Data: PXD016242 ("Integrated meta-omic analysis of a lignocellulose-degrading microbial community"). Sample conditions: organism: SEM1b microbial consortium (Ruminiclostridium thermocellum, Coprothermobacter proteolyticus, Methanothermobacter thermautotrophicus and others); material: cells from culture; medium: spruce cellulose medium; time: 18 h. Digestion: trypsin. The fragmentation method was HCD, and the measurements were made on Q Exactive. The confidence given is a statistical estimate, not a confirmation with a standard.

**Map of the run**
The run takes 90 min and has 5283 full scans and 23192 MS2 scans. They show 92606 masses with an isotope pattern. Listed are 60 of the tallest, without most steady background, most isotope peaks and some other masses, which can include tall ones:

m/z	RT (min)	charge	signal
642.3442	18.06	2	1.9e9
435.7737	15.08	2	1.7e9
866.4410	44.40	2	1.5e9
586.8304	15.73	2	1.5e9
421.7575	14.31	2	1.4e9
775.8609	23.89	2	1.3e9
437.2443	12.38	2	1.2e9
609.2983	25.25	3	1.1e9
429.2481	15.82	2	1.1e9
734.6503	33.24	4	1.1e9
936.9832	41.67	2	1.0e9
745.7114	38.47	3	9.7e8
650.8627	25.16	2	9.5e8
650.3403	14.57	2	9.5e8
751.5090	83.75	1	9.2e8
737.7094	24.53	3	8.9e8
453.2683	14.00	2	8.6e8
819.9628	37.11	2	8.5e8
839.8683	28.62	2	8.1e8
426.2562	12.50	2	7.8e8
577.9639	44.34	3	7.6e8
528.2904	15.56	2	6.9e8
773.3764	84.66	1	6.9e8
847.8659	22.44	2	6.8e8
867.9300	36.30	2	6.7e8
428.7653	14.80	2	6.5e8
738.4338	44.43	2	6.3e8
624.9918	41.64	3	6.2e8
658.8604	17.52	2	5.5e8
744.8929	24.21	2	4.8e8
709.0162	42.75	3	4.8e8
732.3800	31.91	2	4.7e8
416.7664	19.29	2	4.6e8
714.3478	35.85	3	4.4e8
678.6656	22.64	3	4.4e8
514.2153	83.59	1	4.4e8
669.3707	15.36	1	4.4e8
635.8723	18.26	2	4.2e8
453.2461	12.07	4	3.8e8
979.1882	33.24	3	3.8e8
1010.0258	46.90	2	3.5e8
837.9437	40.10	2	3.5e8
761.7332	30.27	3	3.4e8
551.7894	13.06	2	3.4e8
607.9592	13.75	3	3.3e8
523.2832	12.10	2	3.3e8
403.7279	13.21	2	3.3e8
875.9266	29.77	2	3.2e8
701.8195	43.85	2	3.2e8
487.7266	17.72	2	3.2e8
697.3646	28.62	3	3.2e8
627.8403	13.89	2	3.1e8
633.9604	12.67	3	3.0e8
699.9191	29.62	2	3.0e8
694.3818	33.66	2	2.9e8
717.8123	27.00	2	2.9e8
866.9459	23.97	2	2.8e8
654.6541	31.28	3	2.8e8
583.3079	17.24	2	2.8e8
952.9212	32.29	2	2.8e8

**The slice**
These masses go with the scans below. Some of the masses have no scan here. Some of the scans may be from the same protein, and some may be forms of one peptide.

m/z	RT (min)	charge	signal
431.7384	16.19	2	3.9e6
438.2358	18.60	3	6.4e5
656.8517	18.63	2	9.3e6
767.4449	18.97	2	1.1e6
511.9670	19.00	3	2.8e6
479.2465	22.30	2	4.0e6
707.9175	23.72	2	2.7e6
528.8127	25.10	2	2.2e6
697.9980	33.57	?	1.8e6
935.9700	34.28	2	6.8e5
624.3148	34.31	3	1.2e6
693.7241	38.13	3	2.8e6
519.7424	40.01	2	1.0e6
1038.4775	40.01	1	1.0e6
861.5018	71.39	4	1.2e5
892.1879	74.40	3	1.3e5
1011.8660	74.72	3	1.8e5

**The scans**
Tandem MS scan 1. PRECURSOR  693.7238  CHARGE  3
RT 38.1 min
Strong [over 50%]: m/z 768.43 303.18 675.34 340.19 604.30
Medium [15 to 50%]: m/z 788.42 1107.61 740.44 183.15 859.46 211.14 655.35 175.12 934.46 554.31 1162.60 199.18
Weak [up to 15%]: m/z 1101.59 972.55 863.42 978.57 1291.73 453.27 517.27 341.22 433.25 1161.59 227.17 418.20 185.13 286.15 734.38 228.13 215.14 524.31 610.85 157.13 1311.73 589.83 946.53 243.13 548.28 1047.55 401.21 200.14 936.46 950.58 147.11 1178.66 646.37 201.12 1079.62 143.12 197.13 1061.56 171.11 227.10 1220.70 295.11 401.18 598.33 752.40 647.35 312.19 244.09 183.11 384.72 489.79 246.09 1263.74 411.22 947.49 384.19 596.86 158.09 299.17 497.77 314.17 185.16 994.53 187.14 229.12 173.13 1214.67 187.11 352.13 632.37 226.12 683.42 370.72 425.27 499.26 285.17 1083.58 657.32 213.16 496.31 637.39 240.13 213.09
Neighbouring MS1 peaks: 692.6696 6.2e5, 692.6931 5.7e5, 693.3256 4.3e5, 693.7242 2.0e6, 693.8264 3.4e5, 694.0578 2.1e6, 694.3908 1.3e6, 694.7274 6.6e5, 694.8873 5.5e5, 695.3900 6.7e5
Proposed sequence: IRDNVGIPIELALASVDQR
Match confidence: 0.99
Alternatives: nothing close
Peak labels:
143.12	int. GI-CO
157.13	int. LA-CO
158.09	y1-NH3
171.11	int. GI
175.12	y1
183.15	int. IP-CO
185.13	int. LA
187.11	int. SV
211.14	int. IP
215.14	int. IE-CO
243.13	int. IE
244.09	int. DQ
285.17	y2-H2O
286.15	y2-NH3
303.18	y2
340.19	int. PIE
384.72	b7++
401.18	y3-NH3
418.20	y3
433.25	b8++
453.27	int. IPIE
489.79	b9++
499.26	b4
517.27	y4
524.31	int. PIELA
554.31	b10++
598.33	b5
604.30	y5
610.85	b11++
637.39	int. PIELAL
646.37	b12++
655.35	b6
657.32	y6-H2O
675.34	y6
740.44	a7
768.43	b7
788.42	y7
859.46	y8
950.58	a9
972.55	y9
978.57	b9
1079.62	a10
1083.58	y10-H2O
1101.59	y10
1107.61	b10
1214.67	y11
1220.70	b11
1263.74	a12
1291.73	b12
1311.73	y12

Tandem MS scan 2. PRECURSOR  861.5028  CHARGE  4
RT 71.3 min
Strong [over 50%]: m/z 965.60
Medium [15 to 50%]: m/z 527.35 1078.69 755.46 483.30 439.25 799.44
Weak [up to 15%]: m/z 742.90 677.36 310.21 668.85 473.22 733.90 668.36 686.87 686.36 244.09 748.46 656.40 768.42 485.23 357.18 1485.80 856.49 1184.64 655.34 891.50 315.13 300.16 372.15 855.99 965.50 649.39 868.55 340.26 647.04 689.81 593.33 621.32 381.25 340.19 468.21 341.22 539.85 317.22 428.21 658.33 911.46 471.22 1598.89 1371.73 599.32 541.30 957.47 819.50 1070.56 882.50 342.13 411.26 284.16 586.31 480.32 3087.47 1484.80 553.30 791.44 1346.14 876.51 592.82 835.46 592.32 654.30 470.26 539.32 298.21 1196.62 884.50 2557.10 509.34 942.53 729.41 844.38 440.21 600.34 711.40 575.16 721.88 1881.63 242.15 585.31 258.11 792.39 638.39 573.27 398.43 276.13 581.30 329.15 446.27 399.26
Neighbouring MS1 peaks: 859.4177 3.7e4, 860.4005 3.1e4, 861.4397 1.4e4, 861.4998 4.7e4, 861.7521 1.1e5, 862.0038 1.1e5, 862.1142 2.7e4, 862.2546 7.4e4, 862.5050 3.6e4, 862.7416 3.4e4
Proposed sequence: LLIGEDKGPM(ox)LSTLILAVGAENILPIVEPLVAK
Match confidence: 0.90
Alternatives: nothing close
Peak labels:
244.09	int. EN
258.11	int. GAE
298.21	int. ILA
300.16	int. IGE
310.21	int. PIV
315.13	int. AEN
317.22	y3
340.19	int. EPL
340.26	b3
341.22	int. NIL
357.18	int. ENI
372.15	int. GAEN
381.25	int. PLVA
428.21	int. AENI
439.25	int. PIVE
470.26	int. ENIL
483.30	y9++
527.35	y5
539.85	y10++
592.32	b11++
592.82	b11++ isotope
593.33	b11++ 2nd isotope
638.39	y6-H2O
649.39	int. PIVEPL
656.40	y6
677.36	b13-H2O++
686.36	b13++
686.87	b13++ isotope
733.90	b14-H2O++
742.90	b14++
755.46	y7
799.44	b15++
855.99	b16++
856.49	b16++ isotope
868.55	y8
882.50	b17-H2O++
891.50	b17++
965.60	y9
1070.56	b10
1078.69	y10
1371.73	b13
1484.80	b14

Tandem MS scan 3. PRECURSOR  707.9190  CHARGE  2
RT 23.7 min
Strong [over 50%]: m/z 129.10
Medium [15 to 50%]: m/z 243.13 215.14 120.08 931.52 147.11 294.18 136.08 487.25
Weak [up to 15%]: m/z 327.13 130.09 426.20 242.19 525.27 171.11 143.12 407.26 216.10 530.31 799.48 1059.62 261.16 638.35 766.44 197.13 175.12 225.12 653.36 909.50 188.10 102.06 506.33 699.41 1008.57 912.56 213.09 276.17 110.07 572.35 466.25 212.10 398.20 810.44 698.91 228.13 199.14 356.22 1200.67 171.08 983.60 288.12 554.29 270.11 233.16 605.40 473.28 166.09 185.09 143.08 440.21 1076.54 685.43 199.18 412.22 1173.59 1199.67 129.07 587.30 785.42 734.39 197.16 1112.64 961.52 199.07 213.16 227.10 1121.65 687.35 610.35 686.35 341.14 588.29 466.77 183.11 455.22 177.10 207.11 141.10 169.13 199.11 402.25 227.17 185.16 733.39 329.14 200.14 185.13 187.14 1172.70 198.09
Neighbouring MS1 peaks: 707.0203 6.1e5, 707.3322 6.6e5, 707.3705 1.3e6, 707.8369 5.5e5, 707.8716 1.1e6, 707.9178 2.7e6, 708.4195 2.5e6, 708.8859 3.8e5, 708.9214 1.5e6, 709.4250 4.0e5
Proposed sequence: no confident match

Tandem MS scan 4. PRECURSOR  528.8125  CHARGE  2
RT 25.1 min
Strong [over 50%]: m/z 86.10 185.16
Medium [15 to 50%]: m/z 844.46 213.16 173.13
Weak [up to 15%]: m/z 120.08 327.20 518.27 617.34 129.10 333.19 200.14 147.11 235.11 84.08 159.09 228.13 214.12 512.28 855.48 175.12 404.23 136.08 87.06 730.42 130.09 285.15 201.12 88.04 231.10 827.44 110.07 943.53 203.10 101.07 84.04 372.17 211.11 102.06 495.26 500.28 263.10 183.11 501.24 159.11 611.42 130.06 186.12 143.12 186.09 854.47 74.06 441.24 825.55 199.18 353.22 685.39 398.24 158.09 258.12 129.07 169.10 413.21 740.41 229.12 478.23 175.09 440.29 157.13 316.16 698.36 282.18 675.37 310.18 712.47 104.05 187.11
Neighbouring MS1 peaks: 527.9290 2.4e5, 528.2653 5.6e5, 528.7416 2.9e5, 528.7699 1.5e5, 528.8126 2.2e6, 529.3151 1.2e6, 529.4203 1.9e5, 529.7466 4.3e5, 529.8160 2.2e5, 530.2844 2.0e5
Proposed sequence: LVNLVNAWK
Match confidence: 0.99
Alternatives: nothing close
Peak labels:
84.08	Imm-K-NH3
86.10	Imm-L/I
87.06	Imm-N
129.10	y1-H2O
130.09	y1-NH3
147.11	y1
158.09	int. NA-CO
159.09	Imm-W
185.16	a2
186.09	int. NA
186.12	int. VN-CO
200.14	int. NL-CO
213.16	b2
214.12	int. VN
228.13	int. NL
258.12	int. AW
285.15	int. VNA
310.18	b3-NH3
316.16	y2-NH3
327.20	b3
333.19	y2
372.17	int. NAW
398.24	int. LVNA
404.23	y3
440.29	b4
441.24	int. NLVN
501.24	y4-NH3
518.27	y4
617.34	y5
730.42	y6
827.44	y7-NH3
844.46	y7
943.53	y8

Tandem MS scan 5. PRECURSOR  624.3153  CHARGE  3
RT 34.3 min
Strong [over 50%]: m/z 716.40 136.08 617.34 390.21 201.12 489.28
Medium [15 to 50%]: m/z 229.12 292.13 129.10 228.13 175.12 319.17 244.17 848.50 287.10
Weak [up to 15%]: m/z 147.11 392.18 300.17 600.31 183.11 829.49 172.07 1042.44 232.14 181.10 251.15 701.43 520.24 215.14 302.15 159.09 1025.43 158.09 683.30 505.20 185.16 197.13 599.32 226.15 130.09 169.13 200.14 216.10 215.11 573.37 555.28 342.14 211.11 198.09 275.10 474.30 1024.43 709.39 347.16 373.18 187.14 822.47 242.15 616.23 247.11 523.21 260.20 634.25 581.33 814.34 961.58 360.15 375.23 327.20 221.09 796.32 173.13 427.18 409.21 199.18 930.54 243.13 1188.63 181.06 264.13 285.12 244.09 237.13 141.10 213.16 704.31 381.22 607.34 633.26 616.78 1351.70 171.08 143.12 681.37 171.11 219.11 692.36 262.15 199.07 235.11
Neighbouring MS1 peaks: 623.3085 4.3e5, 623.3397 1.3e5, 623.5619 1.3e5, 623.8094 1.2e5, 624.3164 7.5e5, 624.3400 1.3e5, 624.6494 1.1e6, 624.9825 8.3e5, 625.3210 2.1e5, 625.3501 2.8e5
Proposed sequence: DLYQYGSNTIVQVASGR
Match confidence: 0.99
Alternatives: nothing close
Peak labels:
136.08	Imm-Y
143.12	int. VA-CO
158.09	y1-NH3
171.11	int. VA
175.12	y1
185.16	int. IV-CO
187.14	int. TI-CO
197.13	int. TI-H2O
198.09	int. NT-H2O
200.14	int. VQ-CO
201.12	a2
211.11	b2-H2O
213.16	int. IV
215.11	y2-NH3
215.14	int. TI
216.10	int. NT
221.09	int. YG
228.13	int. VQ
229.12	b2
232.14	y2
264.13	int. YQ-CO
292.13	int. YQ
300.17	y6-H2O++
302.15	y3-NH3
319.17	y3
327.20	int. VQV
360.15	int. GSNT
373.18	y4-NH3
390.21	y4
392.18	b3
489.28	y5
520.24	b4
599.32	y6-H2O
600.31	y6-NH3
617.34	y6
683.30	b5
716.40	y7
829.49	y8
930.54	y9
1024.43	b9-H2O
1025.43	b9-H2O isotope
1042.44	b9
1188.63	y12
1351.70	y13

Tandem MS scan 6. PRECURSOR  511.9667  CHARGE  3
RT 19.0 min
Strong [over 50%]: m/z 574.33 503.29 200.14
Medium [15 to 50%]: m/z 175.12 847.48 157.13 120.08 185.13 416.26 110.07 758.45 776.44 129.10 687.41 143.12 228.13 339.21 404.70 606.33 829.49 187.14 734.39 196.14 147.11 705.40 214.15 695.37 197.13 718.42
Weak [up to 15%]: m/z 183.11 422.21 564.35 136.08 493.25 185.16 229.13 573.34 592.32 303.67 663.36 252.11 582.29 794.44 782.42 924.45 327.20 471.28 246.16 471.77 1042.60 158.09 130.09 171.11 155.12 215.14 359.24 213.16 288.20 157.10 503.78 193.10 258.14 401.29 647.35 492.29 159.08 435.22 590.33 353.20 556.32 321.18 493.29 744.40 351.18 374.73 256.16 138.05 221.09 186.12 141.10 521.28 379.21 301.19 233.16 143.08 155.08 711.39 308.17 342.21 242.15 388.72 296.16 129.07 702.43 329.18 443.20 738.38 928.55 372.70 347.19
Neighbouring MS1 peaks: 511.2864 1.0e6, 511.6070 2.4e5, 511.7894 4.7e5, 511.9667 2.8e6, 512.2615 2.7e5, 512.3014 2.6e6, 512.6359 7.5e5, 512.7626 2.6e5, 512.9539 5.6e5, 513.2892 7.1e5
Proposed sequence: IAAVHNVAAIASGIAR
Match confidence: 0.99
Alternatives: nothing close
Peak labels:
110.07	Imm-H
143.08	int. AA
143.12	int. AV-CO
157.13	a2
158.09	y1-NH3
159.08	int. AS
171.11	int. AV
175.12	y1
185.13	b2
229.13	y2-NH3
242.15	int. AAV
246.16	y2
252.11	int. HN
256.16	b3
258.14	int. SGI
303.67	b6++
308.17	int. AVH
327.20	int. AAIA
329.18	int. IASG
342.21	y3-NH3
351.18	int. VHN
353.20	b7++
359.24	y3
379.21	int. AAVH
388.72	b8++
416.26	y4
422.21	int. AVHN
471.77	b10-H2O++
492.29	b5
503.29	y5
556.32	y6-H2O
574.33	y6
590.33	y12++
606.33	b6
687.41	y7
705.40	b7
758.45	y8
776.44	b8
829.49	y9
847.48	b9
928.55	y10
1042.60	y11

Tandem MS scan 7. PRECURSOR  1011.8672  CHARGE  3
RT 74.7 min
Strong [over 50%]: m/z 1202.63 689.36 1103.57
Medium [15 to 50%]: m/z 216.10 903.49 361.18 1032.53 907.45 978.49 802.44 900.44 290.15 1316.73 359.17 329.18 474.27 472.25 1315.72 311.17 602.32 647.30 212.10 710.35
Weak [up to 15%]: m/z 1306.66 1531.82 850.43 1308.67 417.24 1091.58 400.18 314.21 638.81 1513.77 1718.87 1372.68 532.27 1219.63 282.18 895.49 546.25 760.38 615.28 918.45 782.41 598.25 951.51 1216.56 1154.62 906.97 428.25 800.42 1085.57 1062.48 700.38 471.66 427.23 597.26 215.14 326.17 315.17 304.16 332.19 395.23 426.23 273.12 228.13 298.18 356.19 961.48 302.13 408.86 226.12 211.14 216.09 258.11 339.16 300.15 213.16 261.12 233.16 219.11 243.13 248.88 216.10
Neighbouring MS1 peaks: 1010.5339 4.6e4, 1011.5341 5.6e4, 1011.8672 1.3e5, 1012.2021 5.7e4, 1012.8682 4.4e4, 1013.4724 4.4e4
Proposed sequence: SVGSSQSIATPNFIINTIVAETLSQIADR via the M+1 peak
Match confidence: 0.65
Alternatives: SVGSSQSIATPNFIIN(deam)TIVAETLSQIADR (prob. 0.20); something unlisted (prob. 0.15)
The 1 Da shift has two readings: isotope or deamidation.
Peak labels (top candidate):
212.10	int. PN
213.16	int. IV
215.14	int. TI
216.10	int. SQ
226.12	b3-H2O
228.13	int. IN
273.12	y2-NH3
290.15	y2
300.15	int. VAE
302.13	int. AET
311.17	int. QSI-H2O
314.21	int. TIV
329.18	int. QSI
359.17	int. PNF
361.18	y3
400.18	b5-H2O
428.25	int. NTIV
472.25	int. PNFI
474.27	y4
546.25	b6
602.32	y5
615.28	b7-H2O
689.36	y6
700.38	y13-NH3++
802.44	y7
900.44	b10-H2O
903.49	y8
918.45	b10
1032.53	y9
1085.57	y10-H2O
1103.57	y10
1202.63	y11
1315.72	y12
1316.73	y12 isotope
1372.68	b14-NH3
1513.77	y14-NH3

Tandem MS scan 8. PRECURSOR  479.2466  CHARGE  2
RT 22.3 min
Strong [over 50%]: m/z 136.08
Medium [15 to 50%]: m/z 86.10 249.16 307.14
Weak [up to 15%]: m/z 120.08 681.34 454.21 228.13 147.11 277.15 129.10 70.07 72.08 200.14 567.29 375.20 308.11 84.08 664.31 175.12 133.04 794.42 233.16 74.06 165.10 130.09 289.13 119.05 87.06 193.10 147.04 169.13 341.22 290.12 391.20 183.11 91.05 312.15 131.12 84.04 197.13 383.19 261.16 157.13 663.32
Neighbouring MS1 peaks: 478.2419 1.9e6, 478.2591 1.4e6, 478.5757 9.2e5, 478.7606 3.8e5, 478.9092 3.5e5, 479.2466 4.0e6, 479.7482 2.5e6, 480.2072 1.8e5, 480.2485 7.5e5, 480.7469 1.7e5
Proposed sequence: YLNLFC(cam)K
Match confidence: 0.99
Alternatives: nothing close
Peak labels:
84.08	Imm-K-NH3
86.10	Imm-L/I
87.06	Imm-N
120.08	Imm-F
129.10	y1-H2O
130.09	y1-NH3
133.04	Imm-C(cam)
136.08	Imm-Y
147.11	y1
200.14	int. LN-CO
228.13	int. LN
233.16	int. LF-CO
249.16	a2
261.16	int. LF
277.15	b2
289.13	y2-H2O
290.12	y2-NH3
307.14	y2
308.11	int. FC(cam)
341.22	int. LNL
375.20	int. NLF
391.20	b3
454.21	y3
567.29	y4
664.31	y5-NH3
681.34	y5
794.42	y6

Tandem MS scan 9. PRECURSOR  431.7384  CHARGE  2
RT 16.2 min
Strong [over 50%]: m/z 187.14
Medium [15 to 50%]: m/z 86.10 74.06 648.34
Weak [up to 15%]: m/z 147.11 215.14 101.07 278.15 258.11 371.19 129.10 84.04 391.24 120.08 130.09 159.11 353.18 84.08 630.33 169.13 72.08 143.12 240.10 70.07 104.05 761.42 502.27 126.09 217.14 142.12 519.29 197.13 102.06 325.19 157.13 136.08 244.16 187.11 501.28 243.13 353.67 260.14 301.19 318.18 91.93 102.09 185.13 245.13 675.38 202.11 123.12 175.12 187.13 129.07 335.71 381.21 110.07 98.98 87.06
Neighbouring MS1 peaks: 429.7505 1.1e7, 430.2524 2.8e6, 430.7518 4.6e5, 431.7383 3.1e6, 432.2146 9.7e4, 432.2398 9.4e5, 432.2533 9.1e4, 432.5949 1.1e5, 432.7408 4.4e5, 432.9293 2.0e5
Proposed sequence: TLEQLMK
Match confidence: 0.99
Alternatives: nothing close
Peak labels:
74.06	a1
84.04	Imm-E-H2O
84.08	Imm-K-NH3
86.10	Imm-L/I
101.07	Imm-Q
102.06	Imm-E
104.05	Imm-M
129.10	y1-H2O
130.09	y1-NH3
147.11	y1
187.14	a2
197.13	b2-H2O
215.14	b2
217.14	int. LM-CO
240.10	int. EQ-H2O
243.13	int. LE
245.13	int. LM
258.11	int. EQ
260.14	y2-H2O
278.15	y2
353.18	int. LEQ-H2O
371.19	int. LEQ
381.21	y6++
391.24	y3
501.28	y4-H2O
502.27	y4-NH3
519.29	y4
630.33	y5-H2O
648.34	y5
761.42	y6

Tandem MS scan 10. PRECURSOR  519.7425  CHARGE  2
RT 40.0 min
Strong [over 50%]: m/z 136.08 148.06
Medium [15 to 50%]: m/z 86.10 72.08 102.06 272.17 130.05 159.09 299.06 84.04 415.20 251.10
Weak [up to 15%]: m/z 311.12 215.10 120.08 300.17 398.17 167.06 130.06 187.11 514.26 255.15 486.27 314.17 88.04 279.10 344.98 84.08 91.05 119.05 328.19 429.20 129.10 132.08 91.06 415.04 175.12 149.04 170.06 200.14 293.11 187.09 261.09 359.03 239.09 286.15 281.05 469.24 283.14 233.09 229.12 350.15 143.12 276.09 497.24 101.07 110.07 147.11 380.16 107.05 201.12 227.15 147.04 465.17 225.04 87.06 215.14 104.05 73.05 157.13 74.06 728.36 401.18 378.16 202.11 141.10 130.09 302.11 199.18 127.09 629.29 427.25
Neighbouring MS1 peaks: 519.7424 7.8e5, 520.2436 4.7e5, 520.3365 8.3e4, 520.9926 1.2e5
Proposed sequence: WIDVVDYE
Match confidence: 0.95
Alternatives: nothing close
Peak labels:
72.08	Imm-V
84.04	Imm-E-H2O
86.10	Imm-L/I
88.04	Imm-D
102.06	Imm-E
130.05	y1-H2O
136.08	Imm-Y
148.06	y1
159.09	Imm-W
187.11	int. DV-CO
201.12	int. ID-CO
215.10	int. DV
229.12	int. ID
251.10	int. DY-CO
272.17	a2
279.10	int. DY
293.11	y2-H2O
300.17	b2
311.12	y2
314.17	int. DVV
328.19	int. IDV
378.16	int. VDY
415.20	b3
427.25	int. IDVV
429.20	int. DVVD
486.27	a4
514.26	b4
728.36	b6

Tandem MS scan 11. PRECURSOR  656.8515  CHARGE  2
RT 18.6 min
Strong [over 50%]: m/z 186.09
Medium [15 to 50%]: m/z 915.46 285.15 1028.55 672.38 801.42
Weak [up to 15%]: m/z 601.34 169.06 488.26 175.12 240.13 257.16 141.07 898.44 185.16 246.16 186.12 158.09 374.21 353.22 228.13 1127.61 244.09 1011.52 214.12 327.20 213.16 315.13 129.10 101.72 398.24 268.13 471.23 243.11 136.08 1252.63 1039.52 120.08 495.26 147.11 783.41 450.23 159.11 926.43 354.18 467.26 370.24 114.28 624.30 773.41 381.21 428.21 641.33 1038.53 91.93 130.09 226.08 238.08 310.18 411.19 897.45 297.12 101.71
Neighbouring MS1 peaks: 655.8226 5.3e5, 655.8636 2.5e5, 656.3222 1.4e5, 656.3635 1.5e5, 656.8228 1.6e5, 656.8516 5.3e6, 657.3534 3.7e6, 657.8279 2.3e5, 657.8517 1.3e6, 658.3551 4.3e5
Proposed sequence: ANVLNEALNQAR
Match confidence: 0.99
Alternatives: nothing close
Peak labels:
158.09	a2
169.06	b2-NH3
175.12	y1
185.16	int. VL-CO
186.09	b2
186.12	int. NV-CO
213.16	int. VL
214.12	int. NV
226.08	int. NE-H2O
228.13	int. LN
243.11	int. NQ
244.09	int. NE
246.16	y2
257.16	a3
268.13	b3-NH3
285.15	b3
297.12	int. NEA-H2O
315.13	int. NEA
327.20	int. NVL
370.24	a4
374.21	y3
381.21	b4-NH3
398.24	b4
428.21	int. LNEA
471.23	y4-NH3
488.26	y4
495.26	b5-NH3
601.34	y5
624.30	b6-NH3
641.33	b6
672.38	y6
783.41	y7-H2O
801.42	y7
897.45	y8-H2O
898.44	y8-NH3
915.46	y8
1011.52	y9-NH3
1028.55	y9
1127.61	y10

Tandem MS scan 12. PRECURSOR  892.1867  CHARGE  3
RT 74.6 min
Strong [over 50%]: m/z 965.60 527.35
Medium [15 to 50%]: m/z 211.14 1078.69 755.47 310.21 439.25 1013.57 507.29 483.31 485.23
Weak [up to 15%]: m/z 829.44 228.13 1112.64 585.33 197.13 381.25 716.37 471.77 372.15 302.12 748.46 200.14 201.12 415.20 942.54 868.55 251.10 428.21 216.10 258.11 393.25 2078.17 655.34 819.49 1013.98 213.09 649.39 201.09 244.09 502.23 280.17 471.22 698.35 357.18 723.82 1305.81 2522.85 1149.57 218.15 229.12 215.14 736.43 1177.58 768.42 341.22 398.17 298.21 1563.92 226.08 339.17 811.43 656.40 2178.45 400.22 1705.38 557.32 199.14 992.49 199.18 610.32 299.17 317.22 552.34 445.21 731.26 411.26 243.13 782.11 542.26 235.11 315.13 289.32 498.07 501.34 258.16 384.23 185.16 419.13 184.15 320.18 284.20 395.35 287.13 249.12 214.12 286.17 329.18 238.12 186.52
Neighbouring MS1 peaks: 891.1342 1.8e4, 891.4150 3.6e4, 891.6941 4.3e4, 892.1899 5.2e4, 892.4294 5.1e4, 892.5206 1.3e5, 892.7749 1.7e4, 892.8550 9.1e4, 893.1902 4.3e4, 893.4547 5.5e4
Compared with scan 2, the neutral mass is about 768.44 Da lighter. Recurring here: scan 2's y3, y5, y6, y7, y8, y9, y9++ and y10. Moved by the same mass: that scan's b10 to 302.12 (b3 here), b14 to 716.37 (b7 here).
Proposed sequence: GPM(ox)LSTLILAVGAENILPIVEPLVAK
Match confidence: 0.99
Alternatives: nothing close
Peak labels:
197.13	int. TL-H2O
200.14	y2-H2O
201.09	int. AE
201.12	y2-NH3
211.14	int. LP
215.14	int. TL
216.10	int. EN-CO
218.15	y2
226.08	int. EN-H2O
228.13	int. NI
229.12	int. VE
238.12	b3-CH4SO
244.09	int. EN
258.11	int. GAE
284.20	int. LAV
298.21	int. ILA
299.17	int. AVGA
302.12	b3
310.21	int. PIV
315.13	int. AEN
317.22	y3
339.17	int. ENI-H2O
341.22	int. NIL
357.18	int. ENI
372.15	int. GAEN
381.25	int. PLVA
415.20	b4
428.21	int. AENI
439.25	int. PIVE
445.21	int. PM(ox)LS
483.31	y9++
502.23	b5
527.35	y5
649.39	int. PIVEPL
656.40	y6
698.35	b7-H2O
716.37	b7
755.47	y7
811.43	b8-H2O
829.44	b8
868.55	y8
942.54	b9
965.60	y9
1013.57	b10
1078.69	y10
1112.64	b11
1305.81	y12

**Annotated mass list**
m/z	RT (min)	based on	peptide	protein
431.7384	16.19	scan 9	TLEQLMK	Aminoglycoside phosphotransferase (A3DCI3)
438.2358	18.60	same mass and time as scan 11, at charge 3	ANVLNEALNQAR	Aminoglycoside phosphotransferase (A3DCI3)
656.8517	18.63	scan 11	ANVLNEALNQAR	Aminoglycoside phosphotransferase (A3DCI3)
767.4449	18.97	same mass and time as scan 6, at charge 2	IAAVHNVAAIASGIAR	glutamate synthase (NADPH) (A3DBW0)
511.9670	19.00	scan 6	IAAVHNVAAIASGIAR	glutamate synthase (NADPH) (A3DBW0)
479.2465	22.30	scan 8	YLNLFC(cam)K	Aminoglycoside phosphotransferase (A3DCI3)
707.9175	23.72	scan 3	no label	-
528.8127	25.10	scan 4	LVNLVNAWK	glutamate synthase (NADPH) (A3DBW0)
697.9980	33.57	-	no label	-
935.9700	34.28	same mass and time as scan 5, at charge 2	DLYQYGSNTIVQVASGR	glutamate synthase (NADPH) (A3DBW0)
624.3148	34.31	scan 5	DLYQYGSNTIVQVASGR	glutamate synthase (NADPH) (A3DBW0)
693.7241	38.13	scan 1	IRDNVGIPIELALASVDQR	glutamate synthase (NADPH) (A3DBW0)
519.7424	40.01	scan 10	WIDVVDYE	Aminoglycoside phosphotransferase (A3DCI3)
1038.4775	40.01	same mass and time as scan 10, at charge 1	WIDVVDYE	Aminoglycoside phosphotransferase (A3DCI3)
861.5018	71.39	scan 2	LLIGEDKGPM(ox)LSTLILAVGAENILPIVEPLVAK	lysS
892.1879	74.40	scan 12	GPM(ox)LSTLILAVGAENILPIVEPLVAK	lysS
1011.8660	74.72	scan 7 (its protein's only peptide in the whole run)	SVGSSQSIATPNFIINTIVAETLSQIADR via the M+1 peak (uncertain)	Glutamine synthetase type III-like protein (A3DFN7) (rests on one peptide)

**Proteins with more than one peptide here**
- Scans 1, 4, 5 and 6: 4 peptides of glutamate synthase (NADPH) (Cthe_0198, A3DBW0, Acetivibrio thermocellus). These scans cover residues 208-224, 311-326, 348-366 and 448-456 of its 501 residues.
- Scans 2 and 12: 2 peptides of Lysine--tRNA ligase (lysS, A3DJ85, Acetivibrio thermocellus). These scans cover residues 497-529 of its 533 residues.
- Scans 8, 9, 10 and 11: 4 peptides of Aminoglycoside phosphotransferase (Cthe_0424, A3DCI3, Acetivibrio thermocellus). These scans cover residues 33-44, 76-82, 201-207 and 242-249 of its 249 residues.